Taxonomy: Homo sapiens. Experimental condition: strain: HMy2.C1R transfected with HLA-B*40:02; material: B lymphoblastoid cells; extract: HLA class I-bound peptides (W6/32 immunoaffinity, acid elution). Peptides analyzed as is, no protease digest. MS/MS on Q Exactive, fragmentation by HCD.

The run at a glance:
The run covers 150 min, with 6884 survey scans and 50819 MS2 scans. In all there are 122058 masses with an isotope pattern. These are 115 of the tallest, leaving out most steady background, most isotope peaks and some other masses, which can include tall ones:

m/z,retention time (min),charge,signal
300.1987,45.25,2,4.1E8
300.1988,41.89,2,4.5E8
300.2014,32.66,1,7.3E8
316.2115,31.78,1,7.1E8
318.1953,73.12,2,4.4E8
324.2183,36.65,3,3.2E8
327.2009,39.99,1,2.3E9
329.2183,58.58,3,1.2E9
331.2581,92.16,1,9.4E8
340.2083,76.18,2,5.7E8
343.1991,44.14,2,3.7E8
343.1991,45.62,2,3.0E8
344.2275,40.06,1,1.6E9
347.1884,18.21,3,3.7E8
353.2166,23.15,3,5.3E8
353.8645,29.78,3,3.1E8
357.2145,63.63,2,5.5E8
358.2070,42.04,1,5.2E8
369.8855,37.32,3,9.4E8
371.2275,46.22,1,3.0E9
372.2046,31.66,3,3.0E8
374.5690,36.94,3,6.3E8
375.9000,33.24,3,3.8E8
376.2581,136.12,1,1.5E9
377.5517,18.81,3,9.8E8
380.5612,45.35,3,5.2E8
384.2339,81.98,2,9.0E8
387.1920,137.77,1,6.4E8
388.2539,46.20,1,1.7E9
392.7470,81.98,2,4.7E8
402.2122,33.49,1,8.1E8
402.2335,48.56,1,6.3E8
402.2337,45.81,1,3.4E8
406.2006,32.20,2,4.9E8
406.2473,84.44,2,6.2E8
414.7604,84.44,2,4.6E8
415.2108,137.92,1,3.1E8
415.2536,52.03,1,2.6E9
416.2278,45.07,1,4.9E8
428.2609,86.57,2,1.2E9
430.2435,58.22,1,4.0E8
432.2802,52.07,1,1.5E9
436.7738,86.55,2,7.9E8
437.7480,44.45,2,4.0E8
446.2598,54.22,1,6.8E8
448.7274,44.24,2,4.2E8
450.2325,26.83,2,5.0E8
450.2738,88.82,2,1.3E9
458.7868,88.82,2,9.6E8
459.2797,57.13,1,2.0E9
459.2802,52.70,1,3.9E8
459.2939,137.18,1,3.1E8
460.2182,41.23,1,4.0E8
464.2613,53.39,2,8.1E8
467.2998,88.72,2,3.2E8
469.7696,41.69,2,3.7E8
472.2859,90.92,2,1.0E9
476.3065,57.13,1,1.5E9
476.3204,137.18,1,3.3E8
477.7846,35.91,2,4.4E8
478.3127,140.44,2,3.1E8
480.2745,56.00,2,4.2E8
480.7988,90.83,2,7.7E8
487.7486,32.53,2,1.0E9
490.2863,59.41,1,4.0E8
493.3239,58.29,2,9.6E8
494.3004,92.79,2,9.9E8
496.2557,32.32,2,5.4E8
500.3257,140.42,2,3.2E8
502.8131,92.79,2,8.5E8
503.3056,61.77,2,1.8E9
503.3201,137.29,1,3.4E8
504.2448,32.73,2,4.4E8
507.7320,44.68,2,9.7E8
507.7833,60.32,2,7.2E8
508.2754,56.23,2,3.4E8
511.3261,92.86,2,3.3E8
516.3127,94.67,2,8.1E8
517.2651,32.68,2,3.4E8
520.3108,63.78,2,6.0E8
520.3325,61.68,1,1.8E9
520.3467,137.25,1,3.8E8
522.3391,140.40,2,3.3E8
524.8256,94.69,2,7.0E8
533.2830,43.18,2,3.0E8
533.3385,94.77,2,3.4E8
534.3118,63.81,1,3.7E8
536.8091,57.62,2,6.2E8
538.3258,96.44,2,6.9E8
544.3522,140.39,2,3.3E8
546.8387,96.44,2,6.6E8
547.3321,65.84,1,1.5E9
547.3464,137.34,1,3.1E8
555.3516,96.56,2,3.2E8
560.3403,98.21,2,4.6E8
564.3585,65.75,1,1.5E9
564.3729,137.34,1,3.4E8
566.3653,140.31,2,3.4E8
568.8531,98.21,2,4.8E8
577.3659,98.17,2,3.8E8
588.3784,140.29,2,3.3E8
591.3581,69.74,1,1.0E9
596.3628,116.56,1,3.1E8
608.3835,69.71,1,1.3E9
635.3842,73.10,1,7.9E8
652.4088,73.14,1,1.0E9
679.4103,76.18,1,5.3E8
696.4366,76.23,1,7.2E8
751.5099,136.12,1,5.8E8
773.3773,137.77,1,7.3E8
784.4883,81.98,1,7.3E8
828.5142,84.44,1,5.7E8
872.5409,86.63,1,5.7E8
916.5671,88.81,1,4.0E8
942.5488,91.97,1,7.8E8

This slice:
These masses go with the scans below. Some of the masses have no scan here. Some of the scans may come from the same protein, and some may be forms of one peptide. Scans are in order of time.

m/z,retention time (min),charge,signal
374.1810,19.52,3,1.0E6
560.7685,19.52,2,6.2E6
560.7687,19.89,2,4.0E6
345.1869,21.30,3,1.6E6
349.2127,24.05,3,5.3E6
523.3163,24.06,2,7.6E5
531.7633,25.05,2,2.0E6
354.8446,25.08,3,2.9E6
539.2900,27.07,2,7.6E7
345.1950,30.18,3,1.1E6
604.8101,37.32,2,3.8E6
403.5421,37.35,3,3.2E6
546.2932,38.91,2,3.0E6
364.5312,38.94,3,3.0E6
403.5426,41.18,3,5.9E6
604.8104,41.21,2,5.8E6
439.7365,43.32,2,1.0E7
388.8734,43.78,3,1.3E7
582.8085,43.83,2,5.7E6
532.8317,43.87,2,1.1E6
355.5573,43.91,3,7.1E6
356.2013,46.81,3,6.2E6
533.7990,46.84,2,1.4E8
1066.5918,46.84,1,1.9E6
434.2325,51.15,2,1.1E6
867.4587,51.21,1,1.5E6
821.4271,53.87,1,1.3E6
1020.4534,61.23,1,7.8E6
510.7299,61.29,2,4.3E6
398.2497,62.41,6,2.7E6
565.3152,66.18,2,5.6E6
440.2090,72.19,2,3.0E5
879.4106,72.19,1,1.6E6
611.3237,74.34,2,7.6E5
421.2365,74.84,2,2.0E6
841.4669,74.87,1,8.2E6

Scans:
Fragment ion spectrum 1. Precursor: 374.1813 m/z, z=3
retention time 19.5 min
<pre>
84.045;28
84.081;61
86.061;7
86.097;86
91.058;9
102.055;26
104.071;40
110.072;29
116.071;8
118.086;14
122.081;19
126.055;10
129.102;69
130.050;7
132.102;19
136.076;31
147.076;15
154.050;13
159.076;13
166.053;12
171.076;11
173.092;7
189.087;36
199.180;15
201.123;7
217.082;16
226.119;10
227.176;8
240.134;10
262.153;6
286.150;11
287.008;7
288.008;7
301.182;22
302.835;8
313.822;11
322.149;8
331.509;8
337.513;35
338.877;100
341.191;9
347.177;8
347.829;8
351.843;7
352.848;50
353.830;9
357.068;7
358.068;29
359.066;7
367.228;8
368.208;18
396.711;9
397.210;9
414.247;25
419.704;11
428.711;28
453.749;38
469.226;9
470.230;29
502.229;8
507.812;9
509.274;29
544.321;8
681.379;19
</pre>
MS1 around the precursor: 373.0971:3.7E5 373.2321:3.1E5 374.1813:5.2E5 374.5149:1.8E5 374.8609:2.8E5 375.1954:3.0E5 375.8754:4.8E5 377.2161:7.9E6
Marked peaks:
* 118.086 = y1
* 322.149 = y8+++
* 286.150 = b2
* 414.247 = b3
* 428.711 = b7++
* 502.229 = b8++
* 201.123 = y2-CH4SO
* 419.704 = b7-H2O++
* 352.848 = precursor-CH4SO+++
* 84.045 = immonium E-H2O
* 84.081 = immonium K-NH3
* 102.055 = immonium E
Best candidate: REKPSEEM[Oxidation]V (90%)
Source protein: Integrator complex subunit 3 (INTS3, Q68E01)

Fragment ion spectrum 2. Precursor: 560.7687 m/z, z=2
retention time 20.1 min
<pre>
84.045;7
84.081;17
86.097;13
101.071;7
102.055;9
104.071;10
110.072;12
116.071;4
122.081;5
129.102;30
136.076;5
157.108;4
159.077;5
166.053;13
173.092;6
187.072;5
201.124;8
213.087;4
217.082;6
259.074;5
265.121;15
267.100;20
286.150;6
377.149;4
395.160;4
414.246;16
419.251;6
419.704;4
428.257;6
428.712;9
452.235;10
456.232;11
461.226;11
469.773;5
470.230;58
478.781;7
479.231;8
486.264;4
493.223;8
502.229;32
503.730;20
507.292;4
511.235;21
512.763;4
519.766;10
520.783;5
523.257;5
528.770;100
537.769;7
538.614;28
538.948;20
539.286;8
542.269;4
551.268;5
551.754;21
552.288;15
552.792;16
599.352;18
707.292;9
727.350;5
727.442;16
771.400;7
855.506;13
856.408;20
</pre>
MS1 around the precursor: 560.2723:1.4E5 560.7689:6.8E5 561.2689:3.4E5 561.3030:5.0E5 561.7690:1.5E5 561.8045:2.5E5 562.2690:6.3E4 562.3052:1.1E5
The same neutral mass as scan 1, at another charge. Recurring here: scan 1's b2, b3, b7++ and b8++.
Marked peaks:
* 265.121 = y2
* 707.292 = y6
* 286.150 = b2
* 414.246 = b3
* 856.408 = b7
* 428.712 = b7++
* 502.229 = b8++
* 201.124 = y2-CH4SO
* 419.704 = b7-H2O++
* 493.223 = b8-H2O++
* 528.770 = precursor-CH4SO++
* 84.045 = immonium E-H2O
* 84.081 = immonium K-NH3
* 102.055 = immonium E
Best candidate: REKPSEEM[Oxidation]V (99%)
Source protein: Integrator complex subunit 3 (INTS3, Q68E01)
Probable second peptide in the scan: RETVIKQTM[Oxidation], 2+, precursor 561.30. Ions: y1 166.053, y2 267.100, y3 395.160, b4 486.264, y4 523.257, b5 599.352, b6 727.442, b7 855.506

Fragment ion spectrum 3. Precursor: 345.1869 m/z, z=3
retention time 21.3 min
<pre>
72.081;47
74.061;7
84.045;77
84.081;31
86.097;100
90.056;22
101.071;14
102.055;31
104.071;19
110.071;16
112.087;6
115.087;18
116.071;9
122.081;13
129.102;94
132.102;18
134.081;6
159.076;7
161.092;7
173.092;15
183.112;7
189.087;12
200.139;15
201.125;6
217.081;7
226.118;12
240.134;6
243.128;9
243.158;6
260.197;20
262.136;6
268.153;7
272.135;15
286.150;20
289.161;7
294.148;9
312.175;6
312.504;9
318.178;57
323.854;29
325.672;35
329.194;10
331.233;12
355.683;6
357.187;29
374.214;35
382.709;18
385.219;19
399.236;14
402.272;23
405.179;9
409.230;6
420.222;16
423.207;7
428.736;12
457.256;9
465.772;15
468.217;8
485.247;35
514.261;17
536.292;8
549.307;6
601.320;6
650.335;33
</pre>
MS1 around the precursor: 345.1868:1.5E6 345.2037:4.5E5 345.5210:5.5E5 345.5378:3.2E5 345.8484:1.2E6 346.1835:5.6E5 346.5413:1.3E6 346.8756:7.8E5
Marked peaks:
* 132.102 = y1
* 260.197 = y2
* 331.233 = y3
* 402.272 = y4
* 549.307 = y5
* 286.150 = b2
* 357.187 = b3
* 485.247 = b4
* 243.128 = b4++
* 468.217 = b4-NH3
* 329.194 = a3
* 323.854 = precursor-CH4SO+++
* 84.045 = immonium E-H2O
* 84.081 = immonium K-NH3
* 86.097 = immonium L/I
* 101.071 = immonium Q
* 102.055 = immonium E
* 112.087 = immonium R-NH3
Best candidate: REAQM[Oxidation]AAKL (99%)
Source protein: Stathmin (STMN1, P16949)

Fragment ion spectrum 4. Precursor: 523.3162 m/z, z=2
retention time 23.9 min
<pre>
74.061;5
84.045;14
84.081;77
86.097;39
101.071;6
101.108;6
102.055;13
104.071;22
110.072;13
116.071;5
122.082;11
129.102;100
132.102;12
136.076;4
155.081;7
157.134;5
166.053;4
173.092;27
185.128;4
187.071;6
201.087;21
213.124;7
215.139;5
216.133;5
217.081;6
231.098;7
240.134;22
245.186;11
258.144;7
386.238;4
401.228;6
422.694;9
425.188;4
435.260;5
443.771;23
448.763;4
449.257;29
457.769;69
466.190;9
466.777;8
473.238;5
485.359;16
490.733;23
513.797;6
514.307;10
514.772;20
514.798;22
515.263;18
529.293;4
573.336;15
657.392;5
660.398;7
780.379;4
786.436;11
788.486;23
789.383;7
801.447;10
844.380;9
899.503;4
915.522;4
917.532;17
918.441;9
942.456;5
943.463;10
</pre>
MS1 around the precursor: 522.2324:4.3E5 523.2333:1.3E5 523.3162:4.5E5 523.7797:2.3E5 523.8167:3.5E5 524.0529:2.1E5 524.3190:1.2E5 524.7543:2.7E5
Marked peaks:
* 132.102 = y1
* 245.186 = y2
* 660.398 = y6
* 788.486 = y7
* 917.532 = y8
* 258.144 = b2
* 386.238 = b3
* 801.447 = b7
* 401.228 = b7++
* 457.769 = b8++
* 240.134 = b2-H2O
* 448.763 = b8-H2O++
* 449.257 = b8-NH3++
* 101.108 = a1
* 514.307 = precursor-H2O++
* 514.798 = precursor-NH3++
* 84.045 = immonium E-H2O
* 84.081 = immonium K-NH3
* 86.097 = immonium L/I
* 102.055 = immonium E
Best candidate: KEKSKEALL (99%)
Source protein: Protein FAM161A (FAM161A, Q3B820)

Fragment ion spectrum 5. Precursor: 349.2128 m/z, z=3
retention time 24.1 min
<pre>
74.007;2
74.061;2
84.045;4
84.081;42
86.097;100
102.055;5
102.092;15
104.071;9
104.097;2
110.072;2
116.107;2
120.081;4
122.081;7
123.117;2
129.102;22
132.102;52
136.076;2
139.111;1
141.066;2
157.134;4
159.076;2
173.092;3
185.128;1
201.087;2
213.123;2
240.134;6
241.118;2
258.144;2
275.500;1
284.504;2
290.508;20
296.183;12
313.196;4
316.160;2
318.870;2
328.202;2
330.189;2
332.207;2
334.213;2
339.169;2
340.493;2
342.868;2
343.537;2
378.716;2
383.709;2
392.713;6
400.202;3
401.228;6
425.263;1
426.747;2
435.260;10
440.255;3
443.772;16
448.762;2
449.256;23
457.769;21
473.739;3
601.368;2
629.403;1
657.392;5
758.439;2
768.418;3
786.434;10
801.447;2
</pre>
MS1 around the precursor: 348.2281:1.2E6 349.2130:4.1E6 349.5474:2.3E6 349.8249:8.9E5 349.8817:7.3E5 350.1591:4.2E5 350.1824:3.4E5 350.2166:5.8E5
Same neutral mass as scan 4, at another charge and at about the same time. The peaks in common include scan 4's b2, b7, b7++, b8++ and y1.
Marked peaks:
* 132.102 = y1
* 258.144 = b2
* 601.368 = b5
* 801.447 = b7
* 401.228 = b7++
* 457.769 = b8++
* 240.134 = b2-H2O
* 241.118 = b2-NH3
* 392.713 = b7-NH3++
* 448.762 = b8-H2O++
* 449.256 = b8-NH3++
* 343.537 = precursor-NH3+++
* 157.134 = int(AL-CO)
* 173.092 = int(EA-CO)
* 185.128 = int(AL)
* 201.087 = int(EA)
* 84.045 = immonium E-H2O
* 84.081 = immonium K-NH3
* 86.097 = immonium L/I
* 102.055 = immonium E
Best candidate: KEKSKEALL (98%)
Source protein: Protein FAM161A (FAM161A, Q3B820)

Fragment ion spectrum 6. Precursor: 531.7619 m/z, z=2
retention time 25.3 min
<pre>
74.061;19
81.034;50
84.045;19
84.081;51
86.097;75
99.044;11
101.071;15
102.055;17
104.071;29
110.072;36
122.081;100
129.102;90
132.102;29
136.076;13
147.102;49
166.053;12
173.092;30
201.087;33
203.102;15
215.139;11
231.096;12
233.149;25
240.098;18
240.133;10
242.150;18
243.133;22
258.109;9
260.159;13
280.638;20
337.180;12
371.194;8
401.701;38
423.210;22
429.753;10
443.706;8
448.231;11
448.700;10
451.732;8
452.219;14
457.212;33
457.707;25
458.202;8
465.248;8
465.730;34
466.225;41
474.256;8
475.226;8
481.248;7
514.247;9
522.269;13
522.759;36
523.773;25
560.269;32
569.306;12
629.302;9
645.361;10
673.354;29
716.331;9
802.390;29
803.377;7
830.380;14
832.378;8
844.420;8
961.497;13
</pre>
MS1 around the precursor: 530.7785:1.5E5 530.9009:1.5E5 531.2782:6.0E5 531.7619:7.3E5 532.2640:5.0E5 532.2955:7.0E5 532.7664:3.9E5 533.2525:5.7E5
Marked peaks:
* 132.102 = y1
* 233.149 = y2
* 201.087 = b2
* 629.302 = b5
* 716.331 = b6
* 830.380 = b7
* 215.139 = y2-H2O
* 423.210 = y7-NH3++
* 448.231 = b4-H2O
* 457.212 = b8-H2O++
* 457.707 = b8-NH3++
* 173.092 = a2
* 522.759 = precursor-H2O++
* 74.061 = immonium T
* 84.045 = immonium E-H2O
* 84.081 = immonium K-NH3
* 86.097 = immonium L/I
* 102.055 = immonium E
* 110.072 = immonium H
* 136.076 = immonium Y
Best candidate: AEKHYSNTL (99%)
Source protein: Protein FAM161A (FAM161A, Q3B820)

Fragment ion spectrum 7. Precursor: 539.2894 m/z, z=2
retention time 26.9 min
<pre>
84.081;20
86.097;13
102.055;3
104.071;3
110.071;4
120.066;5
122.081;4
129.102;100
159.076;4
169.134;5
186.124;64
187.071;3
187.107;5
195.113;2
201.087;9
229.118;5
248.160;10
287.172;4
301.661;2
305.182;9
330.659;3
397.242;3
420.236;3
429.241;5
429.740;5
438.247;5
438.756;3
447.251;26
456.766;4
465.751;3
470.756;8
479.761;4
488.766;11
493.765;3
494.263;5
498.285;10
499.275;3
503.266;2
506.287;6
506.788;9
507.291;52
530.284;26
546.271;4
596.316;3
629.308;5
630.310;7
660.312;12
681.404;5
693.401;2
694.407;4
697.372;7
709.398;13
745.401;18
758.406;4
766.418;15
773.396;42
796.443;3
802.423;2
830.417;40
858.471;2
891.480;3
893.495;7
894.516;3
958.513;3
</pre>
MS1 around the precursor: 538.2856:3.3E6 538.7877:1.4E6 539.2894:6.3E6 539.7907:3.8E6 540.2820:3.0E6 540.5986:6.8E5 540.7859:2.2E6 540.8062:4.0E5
Marked peaks:
* 120.066 = y1
* 248.160 = y2
* 305.182 = y3
* 546.271 = b4
* 660.312 = b6
* 330.659 = b6++
* 773.396 = b7
* 830.417 = b8
* 958.513 = b9
* 479.761 = b9++
* 102.055 = y1-H2O
* 287.172 = y3-H2O
* 596.316 = b6-CH4SO
* 709.398 = b7-CH4SO
* 766.418 = b8-CH4SO
* 894.516 = b9-CH4SO
* 470.756 = b9-H2O++
* 745.401 = a7
* 802.423 = a8
* 507.291 = precursor-CH4SO++
* 530.284 = precursor-H2O++
* 84.081 = immonium K-NH3
* 86.097 = immonium L/I
Best candidate: RELM[Oxidation]GGIGKT (99%)
Source protein: Reactive oxygen species modulator 1 (ROMO1, P60602)

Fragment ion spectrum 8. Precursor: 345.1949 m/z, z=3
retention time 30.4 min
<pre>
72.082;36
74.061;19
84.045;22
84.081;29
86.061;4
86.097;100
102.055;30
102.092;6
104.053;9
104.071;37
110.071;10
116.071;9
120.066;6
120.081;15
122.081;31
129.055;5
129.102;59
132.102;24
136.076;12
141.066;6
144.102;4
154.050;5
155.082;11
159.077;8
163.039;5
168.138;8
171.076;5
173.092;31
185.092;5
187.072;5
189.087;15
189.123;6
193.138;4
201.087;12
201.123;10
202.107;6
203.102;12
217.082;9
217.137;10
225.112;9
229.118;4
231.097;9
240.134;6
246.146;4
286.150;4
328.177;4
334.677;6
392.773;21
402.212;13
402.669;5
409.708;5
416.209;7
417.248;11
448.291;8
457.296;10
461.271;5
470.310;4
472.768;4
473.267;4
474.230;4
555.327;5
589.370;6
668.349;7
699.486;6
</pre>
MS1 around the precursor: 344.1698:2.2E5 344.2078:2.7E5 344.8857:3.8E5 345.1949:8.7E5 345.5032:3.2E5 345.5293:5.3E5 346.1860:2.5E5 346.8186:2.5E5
Marked peaks:
* 120.066 = y1
* 461.271 = y4
* 589.370 = y5
* 417.248 = y7++
* 201.087 = b2
* 102.055 = y1-H2O
* 116.071 = y2-NH3++
* 472.768 = y8-H2O++
* 328.177 = b6-NH3++
* 173.092 = a2
* 470.310 = int(KVNK)
* 72.082 = immonium V
* 74.061 = immonium T
* 84.045 = immonium E-H2O
* 84.081 = immonium K-NH3
* 86.097 = immonium L/I
* 104.053 = immonium M
* 473.267 = y8-H2O++ isotope
Best candidate: AEMLKVNKT (95%)
Source protein: Tropomodulin-3 (TMOD3, Q9NYL9)

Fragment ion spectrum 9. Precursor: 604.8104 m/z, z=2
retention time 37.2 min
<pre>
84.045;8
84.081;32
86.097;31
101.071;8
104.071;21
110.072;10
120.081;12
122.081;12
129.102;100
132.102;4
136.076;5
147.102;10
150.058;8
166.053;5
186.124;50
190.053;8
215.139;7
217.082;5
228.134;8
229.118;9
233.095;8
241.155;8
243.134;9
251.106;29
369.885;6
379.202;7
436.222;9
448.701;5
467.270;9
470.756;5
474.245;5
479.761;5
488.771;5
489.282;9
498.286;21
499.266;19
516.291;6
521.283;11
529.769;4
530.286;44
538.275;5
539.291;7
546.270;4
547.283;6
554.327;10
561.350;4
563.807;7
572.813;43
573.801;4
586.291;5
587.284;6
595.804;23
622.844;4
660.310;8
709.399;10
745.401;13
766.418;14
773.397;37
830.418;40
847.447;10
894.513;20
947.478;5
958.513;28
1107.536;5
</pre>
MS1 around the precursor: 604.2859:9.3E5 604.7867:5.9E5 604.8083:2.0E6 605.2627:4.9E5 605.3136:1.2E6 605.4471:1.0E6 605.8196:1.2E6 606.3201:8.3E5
Relative to scan 7, this peptide measures about 131.04 Da heavier. Recurring here: that scan's b4, b6, b7, b8, b9 and b9++. Moved by the same mass: scan 7's y1 to 251.106 (y2 here), y2 to 379.202 (y3 here), y3 to 436.222 (y4 here).
Marked peaks:
* 150.058 = y1
* 251.106 = y2
* 379.202 = y3
* 436.222 = y4
* 546.270 = b4
* 660.310 = b6
* 773.397 = b7
* 830.418 = b8
* 958.513 = b9
* 479.761 = b9++
* 530.286 = b10++
* 233.095 = y2-H2O
* 539.291 = b5-CH4SO
* 709.399 = b7-CH4SO
* 766.418 = b8-CH4SO
* 894.513 = b9-CH4SO
* 470.756 = b9-H2O++
* 521.283 = b10-H2O++
* 745.401 = a7
* 572.813 = precursor-CH4SO++
* 595.804 = precursor-H2O++
* 228.134 = int(GGI)
* 84.045 = immonium E-H2O
* 84.081 = immonium K-NH3
* 86.097 = immonium L/I
Best candidate: RELM[Oxidation]GGIGKTM (99%)
Source protein: Reactive oxygen species modulator 1 (ROMO1, P60602)

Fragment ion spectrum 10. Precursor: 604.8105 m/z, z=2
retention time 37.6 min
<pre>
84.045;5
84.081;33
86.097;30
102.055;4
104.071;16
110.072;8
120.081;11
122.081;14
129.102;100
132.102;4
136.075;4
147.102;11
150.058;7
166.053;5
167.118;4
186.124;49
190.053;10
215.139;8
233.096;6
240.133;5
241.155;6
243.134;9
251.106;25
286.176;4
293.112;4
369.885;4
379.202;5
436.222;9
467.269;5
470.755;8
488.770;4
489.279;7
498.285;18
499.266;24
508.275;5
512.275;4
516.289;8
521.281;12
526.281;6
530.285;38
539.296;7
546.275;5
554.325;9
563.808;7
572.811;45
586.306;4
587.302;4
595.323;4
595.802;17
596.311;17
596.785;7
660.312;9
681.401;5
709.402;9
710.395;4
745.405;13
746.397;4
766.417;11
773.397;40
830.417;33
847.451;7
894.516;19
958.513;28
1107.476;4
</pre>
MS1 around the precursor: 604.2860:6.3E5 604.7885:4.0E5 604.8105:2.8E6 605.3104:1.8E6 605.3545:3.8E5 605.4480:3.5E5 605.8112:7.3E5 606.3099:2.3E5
The same precursor as scan 9 and at about the same time. Shared peaks include scan 9's b7, b8, b9, b10++, y1, y2, y3 and y4.
Marked peaks:
* 150.058 = y1
* 251.106 = y2
* 379.202 = y3
* 436.222 = y4
* 546.275 = b4
* 660.312 = b6
* 773.397 = b7
* 830.417 = b8
* 958.513 = b9
* 530.285 = b10++
* 233.096 = y2-H2O
* 539.296 = b5-CH4SO
* 596.311 = b6-CH4SO
* 709.402 = b7-CH4SO
* 766.417 = b8-CH4SO
* 894.516 = b9-CH4SO
* 470.755 = b9-H2O++
* 521.281 = b10-H2O++
* 745.405 = a7
* 572.811 = precursor-CH4SO++
* 595.802 = precursor-H2O++
* 84.045 = immonium E-H2O
* 84.081 = immonium K-NH3
* 86.097 = immonium L/I
* 102.055 = immonium E
Best candidate: RELM[Oxidation]GGIGKTM (99%)
Source protein: Reactive oxygen species modulator 1 (ROMO1, P60602)

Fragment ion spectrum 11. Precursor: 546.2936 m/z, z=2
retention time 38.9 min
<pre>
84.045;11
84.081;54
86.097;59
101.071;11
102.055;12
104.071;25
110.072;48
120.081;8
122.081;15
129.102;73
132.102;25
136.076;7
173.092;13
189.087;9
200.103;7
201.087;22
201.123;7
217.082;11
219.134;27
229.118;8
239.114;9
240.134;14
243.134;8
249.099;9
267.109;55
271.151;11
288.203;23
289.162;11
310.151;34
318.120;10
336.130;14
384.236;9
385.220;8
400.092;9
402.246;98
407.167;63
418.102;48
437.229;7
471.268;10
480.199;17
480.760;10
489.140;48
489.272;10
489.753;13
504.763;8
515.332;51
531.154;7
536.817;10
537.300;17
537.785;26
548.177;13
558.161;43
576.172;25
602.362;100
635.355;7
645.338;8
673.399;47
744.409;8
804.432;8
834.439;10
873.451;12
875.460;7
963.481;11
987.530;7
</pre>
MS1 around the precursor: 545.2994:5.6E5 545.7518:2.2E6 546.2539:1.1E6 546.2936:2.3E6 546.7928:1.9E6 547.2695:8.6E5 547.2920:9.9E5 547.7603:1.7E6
Marked peaks:
* 132.102 = y1
* 219.134 = y2
* 834.439 = y7
* 963.481 = y8
* 645.338 = b5
* 744.409 = b6
* 873.451 = b7
* 437.229 = b7++
* 201.123 = y2-H2O
* 240.134 = b2-H2O
* 84.045 = immonium E-H2O
* 84.081 = immonium K-NH3
* 86.097 = immonium L/I
* 101.071 = immonium Q
* 102.055 = immonium E
Best candidate: KEQMKVESL (99%)
Source protein: Transforming acidic coiled-coil-containing protein 1 (TACC1, O75410)

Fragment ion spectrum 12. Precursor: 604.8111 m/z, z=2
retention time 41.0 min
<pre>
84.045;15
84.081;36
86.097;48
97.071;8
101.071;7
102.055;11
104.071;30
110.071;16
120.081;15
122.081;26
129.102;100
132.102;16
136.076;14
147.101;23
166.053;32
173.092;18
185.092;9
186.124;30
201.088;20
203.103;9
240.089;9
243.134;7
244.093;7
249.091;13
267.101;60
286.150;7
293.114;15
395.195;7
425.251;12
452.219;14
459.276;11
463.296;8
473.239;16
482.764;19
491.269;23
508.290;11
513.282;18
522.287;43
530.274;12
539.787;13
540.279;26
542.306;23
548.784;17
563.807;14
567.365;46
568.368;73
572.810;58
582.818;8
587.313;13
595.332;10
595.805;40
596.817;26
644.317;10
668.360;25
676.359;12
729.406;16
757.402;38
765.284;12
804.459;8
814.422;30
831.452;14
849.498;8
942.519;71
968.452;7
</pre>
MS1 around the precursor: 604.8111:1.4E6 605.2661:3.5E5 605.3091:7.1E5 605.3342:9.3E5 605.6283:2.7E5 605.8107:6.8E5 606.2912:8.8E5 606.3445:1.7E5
Marked peaks:
* 166.053 = y1
* 267.101 = y2
* 395.195 = y3
* 452.219 = y4
* 286.150 = b2
* 530.274 = b4
* 644.317 = b6
* 757.402 = b7
* 814.422 = b8
* 942.519 = b9
* 522.287 = b10++
* 203.103 = y2-CH4SO
* 249.091 = y2-H2O
* 513.282 = b10-H2O++
* 729.406 = a7
* 572.810 = precursor-CH4SO++
* 595.805 = precursor-H2O++
* 84.045 = immonium E-H2O
* 84.081 = immonium K-NH3
* 86.097 = immonium L/I
* 102.055 = immonium E
Best candidate: RELMGGIGKTM[Oxidation] (99%)
Source protein: Reactive oxygen species modulator 1 (ROMO1, P60602)

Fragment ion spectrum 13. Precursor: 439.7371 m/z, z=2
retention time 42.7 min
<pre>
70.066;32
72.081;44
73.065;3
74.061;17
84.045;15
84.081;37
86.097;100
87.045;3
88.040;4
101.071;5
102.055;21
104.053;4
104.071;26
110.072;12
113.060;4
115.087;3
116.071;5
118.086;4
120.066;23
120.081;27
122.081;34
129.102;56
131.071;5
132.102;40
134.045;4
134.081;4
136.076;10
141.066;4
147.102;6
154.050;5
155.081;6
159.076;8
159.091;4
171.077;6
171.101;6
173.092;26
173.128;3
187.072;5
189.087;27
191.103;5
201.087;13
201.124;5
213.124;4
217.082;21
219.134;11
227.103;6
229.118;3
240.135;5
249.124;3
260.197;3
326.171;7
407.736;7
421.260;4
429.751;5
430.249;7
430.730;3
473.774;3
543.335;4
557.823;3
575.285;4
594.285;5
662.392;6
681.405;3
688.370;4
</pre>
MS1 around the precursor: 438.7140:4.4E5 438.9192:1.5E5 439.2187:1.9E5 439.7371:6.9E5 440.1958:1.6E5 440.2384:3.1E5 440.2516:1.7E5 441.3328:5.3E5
Marked peaks:
* 120.066 = y1
* 191.103 = y2
* 662.392 = y6
* 217.082 = b2
* 575.285 = b5
* 688.370 = b6
* 102.055 = y1-H2O
* 173.092 = y2-H2O
* 189.087 = a2
* 430.730 = precursor-H2O++
* 72.081 = immonium V
* 74.061 = immonium T
* 84.045 = immonium E-H2O
* 84.081 = immonium K-NH3
* 86.097 = immonium L/I
* 104.053 = immonium M
Best candidate: SEMKVLAT (90%)
Source protein: Formin-binding protein 1 (FNBP1, Q96RU3)

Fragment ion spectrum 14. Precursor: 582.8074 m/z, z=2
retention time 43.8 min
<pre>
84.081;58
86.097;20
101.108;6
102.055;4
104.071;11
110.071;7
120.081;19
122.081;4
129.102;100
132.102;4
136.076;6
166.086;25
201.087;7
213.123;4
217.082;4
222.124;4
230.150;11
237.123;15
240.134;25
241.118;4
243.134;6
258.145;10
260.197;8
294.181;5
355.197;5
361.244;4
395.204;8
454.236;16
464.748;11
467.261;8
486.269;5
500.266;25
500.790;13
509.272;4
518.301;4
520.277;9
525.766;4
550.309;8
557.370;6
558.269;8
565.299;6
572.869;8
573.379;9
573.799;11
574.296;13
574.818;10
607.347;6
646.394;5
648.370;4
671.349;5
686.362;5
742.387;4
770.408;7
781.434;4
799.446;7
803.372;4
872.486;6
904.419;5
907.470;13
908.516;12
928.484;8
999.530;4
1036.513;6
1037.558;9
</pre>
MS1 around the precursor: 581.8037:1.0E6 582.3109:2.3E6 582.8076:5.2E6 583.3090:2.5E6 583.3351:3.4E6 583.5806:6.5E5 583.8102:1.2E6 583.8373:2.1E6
Marked peaks:
* 166.086 = y1
* 237.123 = y2
* 607.347 = y5
* 770.408 = y6
* 907.470 = y7
* 454.236 = y7++
* 1036.513 = y8
* 258.145 = b2
* 395.204 = b3
* 558.269 = b4
* 686.362 = b5
* 799.446 = b6
* 928.484 = b7
* 464.748 = b7++
* 999.530 = b8
* 500.266 = b8++
* 240.134 = b2-H2O
* 241.118 = b2-NH3
* 781.434 = b6-H2O
* 101.108 = a1
* 230.150 = a2
* 573.799 = precursor-H2O++
* 574.296 = precursor-NH3++
* 201.087 = int(EA)
* 243.134 = int(IE)
* 84.081 = immonium K-NH3
* 86.097 = immonium L/I
* 102.055 = immonium E
* 110.071 = immonium H
* 120.081 = immonium F
* 136.076 = immonium Y
Best candidate: KEHYKIEAF (99%)
Source protein: DNA polymerase alpha subunit B (POLA2, Q14181)
Probable second peptide in the scan: KEFLKPEKF, 2+, precursor 583.34. Ions: y2 294.181, b4 518.301, y4 520.277, b5 646.394, y5 648.370, b7 872.486

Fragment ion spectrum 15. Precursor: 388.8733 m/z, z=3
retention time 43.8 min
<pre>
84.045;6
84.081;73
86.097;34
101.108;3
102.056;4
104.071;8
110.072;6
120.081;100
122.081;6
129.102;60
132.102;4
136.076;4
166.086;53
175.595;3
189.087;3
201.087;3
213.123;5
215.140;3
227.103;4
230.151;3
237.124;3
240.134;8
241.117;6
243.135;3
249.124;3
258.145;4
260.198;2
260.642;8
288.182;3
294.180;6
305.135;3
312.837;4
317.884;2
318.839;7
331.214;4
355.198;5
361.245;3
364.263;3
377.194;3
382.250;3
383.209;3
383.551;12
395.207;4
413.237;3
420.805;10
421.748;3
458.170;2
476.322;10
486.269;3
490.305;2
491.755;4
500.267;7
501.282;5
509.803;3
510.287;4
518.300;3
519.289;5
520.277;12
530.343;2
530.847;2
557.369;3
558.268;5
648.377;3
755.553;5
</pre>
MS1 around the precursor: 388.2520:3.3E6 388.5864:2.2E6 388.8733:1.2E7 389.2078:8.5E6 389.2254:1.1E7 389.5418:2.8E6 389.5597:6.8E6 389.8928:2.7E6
The same neutral mass as scan 14, in a different charge state and at about the same time. The peaks in common include scan 14's b2, b3, b4, b8++, y1 and y2.
Marked peaks:
* 166.086 = y1
* 237.124 = y2
* 258.145 = b2
* 395.207 = b3
* 558.268 = b4
* 500.267 = b8++
* 240.134 = b2-H2O
* 241.117 = b2-NH3
* 377.194 = b3-H2O
* 491.755 = b8-NH3++
* 101.108 = a1
* 230.151 = a2
* 201.087 = int(EA)
* 215.140 = int(IE-CO)
* 243.135 = int(IE)
* 84.045 = immonium E-H2O
* 84.081 = immonium K-NH3
* 86.097 = immonium L/I
* 102.056 = immonium E
* 110.072 = immonium H
* 120.081 = immonium F
* 136.076 = immonium Y
Best candidate: KEHYKIEAF (99%)
Source protein: DNA polymerase alpha subunit B (POLA2, Q14181)

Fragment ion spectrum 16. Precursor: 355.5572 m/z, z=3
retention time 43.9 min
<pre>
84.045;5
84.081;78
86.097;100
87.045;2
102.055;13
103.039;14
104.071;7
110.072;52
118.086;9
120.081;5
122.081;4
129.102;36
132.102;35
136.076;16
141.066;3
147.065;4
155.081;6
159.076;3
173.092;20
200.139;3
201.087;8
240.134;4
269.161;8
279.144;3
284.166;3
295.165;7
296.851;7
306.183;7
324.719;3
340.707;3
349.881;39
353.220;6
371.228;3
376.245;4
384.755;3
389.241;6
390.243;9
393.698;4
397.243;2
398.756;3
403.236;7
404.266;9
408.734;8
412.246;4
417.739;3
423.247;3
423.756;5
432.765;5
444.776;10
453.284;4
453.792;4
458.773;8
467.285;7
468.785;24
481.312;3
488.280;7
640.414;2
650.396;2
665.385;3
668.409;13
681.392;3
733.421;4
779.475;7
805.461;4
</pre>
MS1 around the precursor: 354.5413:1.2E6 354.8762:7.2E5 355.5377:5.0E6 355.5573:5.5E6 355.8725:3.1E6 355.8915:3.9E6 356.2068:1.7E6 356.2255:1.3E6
Marked peaks:
* 132.102 = y1
* 269.161 = y2
* 481.312 = y4
* 404.266 = y7++
* 468.785 = y8++
* 398.756 = b7++
* 467.285 = b8++
* 240.134 = b2-H2O
* 284.166 = b5-NH3++
* 340.707 = b6-NH3++
* 779.475 = b7-NH3
* 390.243 = b7-NH3++
* 458.773 = b8-NH3++
* 349.881 = precursor-NH3+++
* 173.092 = int(EA-CO)
* 201.087 = int(EA)
* 84.045 = immonium E-H2O
* 84.081 = immonium K-NH3
* 86.097 = immonium L/I
* 102.055 = immonium E
* 110.072 = immonium H
Best candidate: KEAVRLVHL (95%)
Source protein: U3 small nucleolar RNA-associated protein 18 homolog (UTP18, Q9Y5J1)

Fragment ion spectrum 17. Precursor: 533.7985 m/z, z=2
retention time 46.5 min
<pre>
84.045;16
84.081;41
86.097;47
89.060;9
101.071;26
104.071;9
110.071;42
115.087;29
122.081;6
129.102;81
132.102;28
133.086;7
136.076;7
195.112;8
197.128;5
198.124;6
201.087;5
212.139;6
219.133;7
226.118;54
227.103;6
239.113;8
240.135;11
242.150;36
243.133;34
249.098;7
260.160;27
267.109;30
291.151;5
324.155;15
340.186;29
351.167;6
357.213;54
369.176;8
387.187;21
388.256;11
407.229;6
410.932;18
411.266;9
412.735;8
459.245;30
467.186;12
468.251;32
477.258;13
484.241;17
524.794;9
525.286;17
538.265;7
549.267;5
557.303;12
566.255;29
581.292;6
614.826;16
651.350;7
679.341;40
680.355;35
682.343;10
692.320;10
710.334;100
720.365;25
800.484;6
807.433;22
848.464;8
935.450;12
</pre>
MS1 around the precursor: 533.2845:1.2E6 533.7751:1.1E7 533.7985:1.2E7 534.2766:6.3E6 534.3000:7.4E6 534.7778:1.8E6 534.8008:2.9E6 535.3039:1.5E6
Marked peaks:
* 132.102 = y1
* 260.160 = y2
* 388.256 = y3
* 800.484 = y7
* 267.109 = b2
* 467.186 = b4
* 566.255 = b5
* 679.341 = b6
* 807.433 = b7
* 468.251 = b8++
* 242.150 = y2-H2O
* 243.133 = y2-NH3
* 249.098 = b2-H2O
* 459.245 = b8-H2O++
* 239.113 = a2
* 538.265 = a5
* 651.350 = a6
* 524.794 = precursor-H2O++
* 525.286 = precursor-NH3++
* 84.045 = immonium E-H2O
* 84.081 = immonium K-NH3
* 86.097 = immonium L/I
* 101.071 = immonium Q
* 110.071 = immonium H
Best candidate: HEAEVLKQL (99%)
Source protein: Stathmin (STMN1, P16949)

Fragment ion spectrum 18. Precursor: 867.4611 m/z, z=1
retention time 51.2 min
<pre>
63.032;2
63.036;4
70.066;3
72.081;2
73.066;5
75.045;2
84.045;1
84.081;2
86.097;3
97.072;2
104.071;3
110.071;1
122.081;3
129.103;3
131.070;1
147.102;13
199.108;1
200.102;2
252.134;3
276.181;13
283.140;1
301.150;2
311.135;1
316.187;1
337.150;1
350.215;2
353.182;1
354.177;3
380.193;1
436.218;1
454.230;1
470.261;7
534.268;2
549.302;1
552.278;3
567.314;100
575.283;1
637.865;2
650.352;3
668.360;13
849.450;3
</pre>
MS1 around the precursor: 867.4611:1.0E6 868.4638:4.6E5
Marked peaks:
* 316.187 = y3
* 470.261 = y5
* 567.314 = y6
* 668.360 = y7
* 200.102 = b2
* 301.150 = b3
* 552.278 = b6
* 549.302 = y6-H2O
* 650.352 = y7-H2O
* 380.193 = b4-H2O
* 534.268 = b6-H2O
* 849.450 = precursor-H2O
* 199.108 = int(TP)
* 252.134 = int(PPG)
* 353.182 = int(TPPG)
* 436.218 = int(PPGPS)
* 70.066 = immonium P
* 84.045 = immonium Q-NH3
* 86.097 = immonium L/I
Best candidate: AQTPPGPSL (98%)
Source protein: Serine/arginine repetitive matrix protein 2 (SRRM2, Q9UQ35)

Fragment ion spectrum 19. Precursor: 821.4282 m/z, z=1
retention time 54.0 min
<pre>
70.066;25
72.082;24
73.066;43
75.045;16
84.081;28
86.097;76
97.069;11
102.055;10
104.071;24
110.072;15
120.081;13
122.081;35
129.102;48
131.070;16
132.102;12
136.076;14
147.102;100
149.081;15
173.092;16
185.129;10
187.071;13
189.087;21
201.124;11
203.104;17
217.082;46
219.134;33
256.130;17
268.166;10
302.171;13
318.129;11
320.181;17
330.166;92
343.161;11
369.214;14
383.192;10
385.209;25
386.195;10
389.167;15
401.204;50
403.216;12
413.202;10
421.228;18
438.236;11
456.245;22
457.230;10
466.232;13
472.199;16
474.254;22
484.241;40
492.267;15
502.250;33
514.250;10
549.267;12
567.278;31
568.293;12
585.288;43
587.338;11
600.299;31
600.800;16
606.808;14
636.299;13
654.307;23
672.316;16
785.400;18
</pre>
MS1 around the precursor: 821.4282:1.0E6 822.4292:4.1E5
Marked peaks:
* 132.102 = y1
* 219.134 = y2
* 320.181 = y3
* 421.228 = y4
* 492.267 = y5
* 217.082 = b2
* 330.166 = b3
* 401.204 = b4
* 502.250 = b5
* 201.124 = y2-H2O
* 403.216 = y4-H2O
* 474.254 = y5-H2O
* 587.338 = y6-H2O
* 383.192 = b4-H2O
* 484.241 = b5-H2O
* 585.288 = b6-H2O
* 672.316 = b7-H2O
* 189.087 = a2
* 302.171 = a3
* 86.097 = immonium L/I
* 102.055 = immonium E
Best candidate: SEIATTSL (99%)
Source protein: E3 SUMO-protein ligase PIAS2 (PIAS2, O75928) (or a close relative)

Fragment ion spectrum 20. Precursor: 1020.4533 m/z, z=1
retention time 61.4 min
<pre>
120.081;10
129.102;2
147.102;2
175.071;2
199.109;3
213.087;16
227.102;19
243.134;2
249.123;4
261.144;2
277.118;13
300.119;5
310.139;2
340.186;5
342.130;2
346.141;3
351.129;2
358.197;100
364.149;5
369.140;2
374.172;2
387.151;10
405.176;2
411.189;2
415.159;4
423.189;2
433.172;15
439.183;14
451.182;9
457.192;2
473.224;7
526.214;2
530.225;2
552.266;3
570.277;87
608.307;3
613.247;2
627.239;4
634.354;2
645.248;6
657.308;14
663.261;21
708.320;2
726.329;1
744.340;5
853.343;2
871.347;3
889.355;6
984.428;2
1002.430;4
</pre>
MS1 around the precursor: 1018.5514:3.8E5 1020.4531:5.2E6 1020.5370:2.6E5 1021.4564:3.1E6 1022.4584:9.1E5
Marked peaks:
* 261.144 = y2
* 358.197 = y3
* 473.224 = y4
* 570.277 = y5
* 657.308 = y6
* 744.340 = y7
* 277.118 = b2
* 364.149 = b3
* 451.182 = b4
* 663.261 = b6
* 889.355 = b8
* 243.134 = y2-H2O
* 340.186 = y3-H2O
* 552.266 = y5-H2O
* 726.329 = y7-H2O
* 433.172 = b4-H2O
* 530.225 = b5-H2O
* 645.248 = b6-H2O
* 871.347 = b8-H2O
* 249.123 = a2
* 423.189 = a4
* 175.071 = int(SS)
* 199.109 = int(PE-CO)
* 213.087 = int(PD)
* 227.102 = int(PE)
* 300.119 = int(SPD)
* 310.139 = int(PDP)
* 342.130 = int(DPE)
* 387.151 = int(SSPD)
* 439.183 = int(PDPE)
* 120.081 = immonium F
Best candidate: FESSPDPEL (99%)
Source protein: Serine/arginine repetitive matrix protein 2 (SRRM2, Q9UQ35)

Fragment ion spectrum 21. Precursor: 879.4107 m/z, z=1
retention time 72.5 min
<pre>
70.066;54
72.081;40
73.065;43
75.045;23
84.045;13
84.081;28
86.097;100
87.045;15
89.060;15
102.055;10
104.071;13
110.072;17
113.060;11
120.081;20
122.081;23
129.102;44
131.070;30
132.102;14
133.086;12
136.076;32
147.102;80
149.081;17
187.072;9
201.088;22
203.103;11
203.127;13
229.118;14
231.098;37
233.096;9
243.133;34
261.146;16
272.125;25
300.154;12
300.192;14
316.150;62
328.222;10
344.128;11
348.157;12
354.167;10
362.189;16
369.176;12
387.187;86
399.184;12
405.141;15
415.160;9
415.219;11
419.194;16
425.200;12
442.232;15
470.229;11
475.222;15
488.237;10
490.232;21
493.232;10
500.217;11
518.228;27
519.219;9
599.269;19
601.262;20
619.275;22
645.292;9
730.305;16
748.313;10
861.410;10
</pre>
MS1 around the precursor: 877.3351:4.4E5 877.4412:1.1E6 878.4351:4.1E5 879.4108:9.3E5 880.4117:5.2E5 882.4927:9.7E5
Marked peaks:
* 132.102 = y1
* 261.146 = y2
* 362.189 = y3
* 493.232 = y4
* 316.150 = b3
* 387.187 = b4
* 518.228 = b5
* 619.275 = b6
* 748.313 = b7
* 243.133 = y2-H2O
* 475.222 = y4-H2O
* 369.176 = b4-H2O
* 500.217 = b5-H2O
* 601.262 = b6-H2O
* 730.305 = b7-H2O
* 490.232 = a5
* 861.410 = precursor-H2O
* 300.154 = int(DIA)
* 84.045 = immonium E-H2O
* 86.097 = immonium L/I
* 102.055 = immonium E
Best candidate: SDIAMTEL (99%)
Source protein: 14-3-3 protein epsilon (YWHAE, P62258)

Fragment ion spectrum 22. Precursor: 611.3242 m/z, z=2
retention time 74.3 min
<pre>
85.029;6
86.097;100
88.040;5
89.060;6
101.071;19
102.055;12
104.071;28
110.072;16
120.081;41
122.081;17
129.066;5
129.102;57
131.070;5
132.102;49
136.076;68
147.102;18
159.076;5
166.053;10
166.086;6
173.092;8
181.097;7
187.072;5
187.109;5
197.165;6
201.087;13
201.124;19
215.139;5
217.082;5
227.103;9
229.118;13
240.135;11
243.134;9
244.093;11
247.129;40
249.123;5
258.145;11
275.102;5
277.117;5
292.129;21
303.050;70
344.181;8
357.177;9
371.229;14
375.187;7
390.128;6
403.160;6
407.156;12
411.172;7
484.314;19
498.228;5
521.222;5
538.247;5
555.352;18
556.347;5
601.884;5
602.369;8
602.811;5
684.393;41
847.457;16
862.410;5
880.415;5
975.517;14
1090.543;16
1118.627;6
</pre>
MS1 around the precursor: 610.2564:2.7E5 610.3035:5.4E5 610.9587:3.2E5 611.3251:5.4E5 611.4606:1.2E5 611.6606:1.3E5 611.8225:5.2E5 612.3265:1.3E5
Marked peaks:
* 132.102 = y1
* 247.129 = y2
* 375.187 = y3
* 538.247 = y4
* 258.145 = b2
* 371.229 = b3
* 484.314 = b4
* 555.352 = b5
* 684.393 = b6
* 847.457 = b7
* 975.517 = b8
* 1090.543 = b9
* 229.118 = y2-H2O
* 357.177 = y3-H2O
* 521.222 = y4-NH3
* 240.135 = b2-H2O
* 602.811 = precursor-NH3++
* 173.092 = int(AE-CO)
* 201.087 = int(AE)
* 215.139 = int(EL-CO)
* 243.134 = int(EL)
* 244.093 = int(QD)
* 292.129 = int(YQ)
* 407.156 = int(YQD)
* 86.097 = immonium L/I
* 88.040 = immonium D
* 101.071 = immonium Q
* 102.055 = immonium E
* 136.076 = immonium Y
Best candidate: KELLAEYQDL (99%)
Source protein: Calcium and integrin-binding protein 1 (CIB1, Q99828)

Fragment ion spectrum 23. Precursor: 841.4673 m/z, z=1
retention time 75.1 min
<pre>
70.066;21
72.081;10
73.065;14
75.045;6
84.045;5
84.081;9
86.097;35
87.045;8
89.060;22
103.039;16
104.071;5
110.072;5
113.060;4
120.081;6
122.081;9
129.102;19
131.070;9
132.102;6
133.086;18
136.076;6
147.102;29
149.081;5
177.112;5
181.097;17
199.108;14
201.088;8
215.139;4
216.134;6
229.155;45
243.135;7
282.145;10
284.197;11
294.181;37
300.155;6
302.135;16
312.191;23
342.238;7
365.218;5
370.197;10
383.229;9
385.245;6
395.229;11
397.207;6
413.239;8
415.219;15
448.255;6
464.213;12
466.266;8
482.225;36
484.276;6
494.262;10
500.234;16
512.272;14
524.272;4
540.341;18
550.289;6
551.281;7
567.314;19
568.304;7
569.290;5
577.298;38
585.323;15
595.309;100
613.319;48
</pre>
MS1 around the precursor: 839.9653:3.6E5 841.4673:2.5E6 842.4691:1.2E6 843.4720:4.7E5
Marked peaks:
* 132.102 = y1
* 229.155 = y2
* 342.238 = y3
* 540.341 = y5
* 201.088 = b2
* 302.135 = b3
* 500.234 = b5
* 613.319 = b6
* 482.225 = b5-H2O
* 595.309 = b6-H2O
* 585.323 = a6
* 282.145 = int(TPT-H2O)
* 294.181 = int(PTI-H2O)
* 300.155 = int(TPT)
* 312.191 = int(PTI)
* 413.239 = int(TPTI)
* 70.066 = immonium P
* 84.045 = immonium E-H2O
* 86.097 = immonium L/I
Best candidate: AETPTIPL (99%)
Source protein: MICOS complex subunit MIC60 (IMMT, Q16891)

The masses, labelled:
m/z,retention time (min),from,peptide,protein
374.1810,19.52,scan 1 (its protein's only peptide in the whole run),REKPSEEM[Oxidation]V,INTS3 (rests on one peptide)
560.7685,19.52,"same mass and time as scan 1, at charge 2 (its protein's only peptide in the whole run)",REKPSEEM[Oxidation]V,INTS3 (rests on one peptide)
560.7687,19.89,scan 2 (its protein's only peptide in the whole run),REKPSEEM[Oxidation]V,INTS3 (rests on one peptide)
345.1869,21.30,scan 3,REAQM[Oxidation]AAKL,STMN1
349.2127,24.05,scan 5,KEKSKEALL,FAM161A
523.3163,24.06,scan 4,KEKSKEALL,FAM161A
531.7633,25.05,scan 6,AEKHYSNTL,FAM161A
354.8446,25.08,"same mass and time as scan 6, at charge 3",AEKHYSNTL,FAM161A
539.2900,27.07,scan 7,RELM[Oxidation]GGIGKT,ROMO1
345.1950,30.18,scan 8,AEMLKVNKT,TMOD3
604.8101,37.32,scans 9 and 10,RELM[Oxidation]GGIGKTM,ROMO1
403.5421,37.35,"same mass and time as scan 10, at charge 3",RELM[Oxidation]GGIGKTM,ROMO1
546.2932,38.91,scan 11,KEQMKVESL,TACC1
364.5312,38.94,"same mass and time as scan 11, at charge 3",KEQMKVESL,TACC1
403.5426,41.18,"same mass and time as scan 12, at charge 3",RELMGGIGKTM[Oxidation],ROMO1
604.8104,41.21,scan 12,RELMGGIGKTM[Oxidation],ROMO1
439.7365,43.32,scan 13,SEMKVLAT,FNBP1
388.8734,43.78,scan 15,KEHYKIEAF,POLA2
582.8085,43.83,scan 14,KEHYKIEAF,POLA2
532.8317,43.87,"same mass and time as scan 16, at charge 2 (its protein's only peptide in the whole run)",KEAVRLVHL,UTP18 (rests on one peptide)
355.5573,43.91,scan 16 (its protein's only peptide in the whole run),KEAVRLVHL,UTP18 (rests on one peptide)
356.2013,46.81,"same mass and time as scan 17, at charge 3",HEAEVLKQL,STMN1
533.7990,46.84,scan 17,HEAEVLKQL,STMN1
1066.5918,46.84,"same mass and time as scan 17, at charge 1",HEAEVLKQL,STMN1
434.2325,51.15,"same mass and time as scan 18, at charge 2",AQTPPGPSL,SRRM2
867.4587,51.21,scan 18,AQTPPGPSL,SRRM2
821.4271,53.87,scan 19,SEIATTSL,PIAS2 (or a close relative)
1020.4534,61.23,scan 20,FESSPDPEL,SRRM2
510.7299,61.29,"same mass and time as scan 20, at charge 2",FESSPDPEL,SRRM2
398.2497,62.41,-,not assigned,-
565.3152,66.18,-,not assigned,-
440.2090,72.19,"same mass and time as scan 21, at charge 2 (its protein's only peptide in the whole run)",SDIAMTEL,YWHAE (rests on one peptide)
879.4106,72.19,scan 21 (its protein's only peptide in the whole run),SDIAMTEL,YWHAE (rests on one peptide)
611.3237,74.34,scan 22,KELLAEYQDL,CIB1
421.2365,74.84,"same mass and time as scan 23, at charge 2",AETPTIPL,IMMT
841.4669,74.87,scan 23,AETPTIPL,IMMT

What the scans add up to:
- Scans 3 and 17: 2 peptides of Stathmin (STMN1, P16949). These scans cover residues 64-72 and 112-120 of its 149 residues.
- Scans 4, 5 and 6: 2 peptides of Protein FAM161A (FAM161A, Q3B820). These scans cover residues 311-319 and 568-576 of its 660 residues.
- Scans 7, 9, 10 and 12: 2 peptides of Reactive oxygen species modulator 1 (ROMO1, P60602). These scans cover residues 50-60 of its 79 residues.
- Scans 18 and 20: 2 peptides of Serine/arginine repetitive matrix protein 2 (SRRM2, Q9UQ35). These scans cover residues 873-881 and 1001-1009 of its 2752 residues.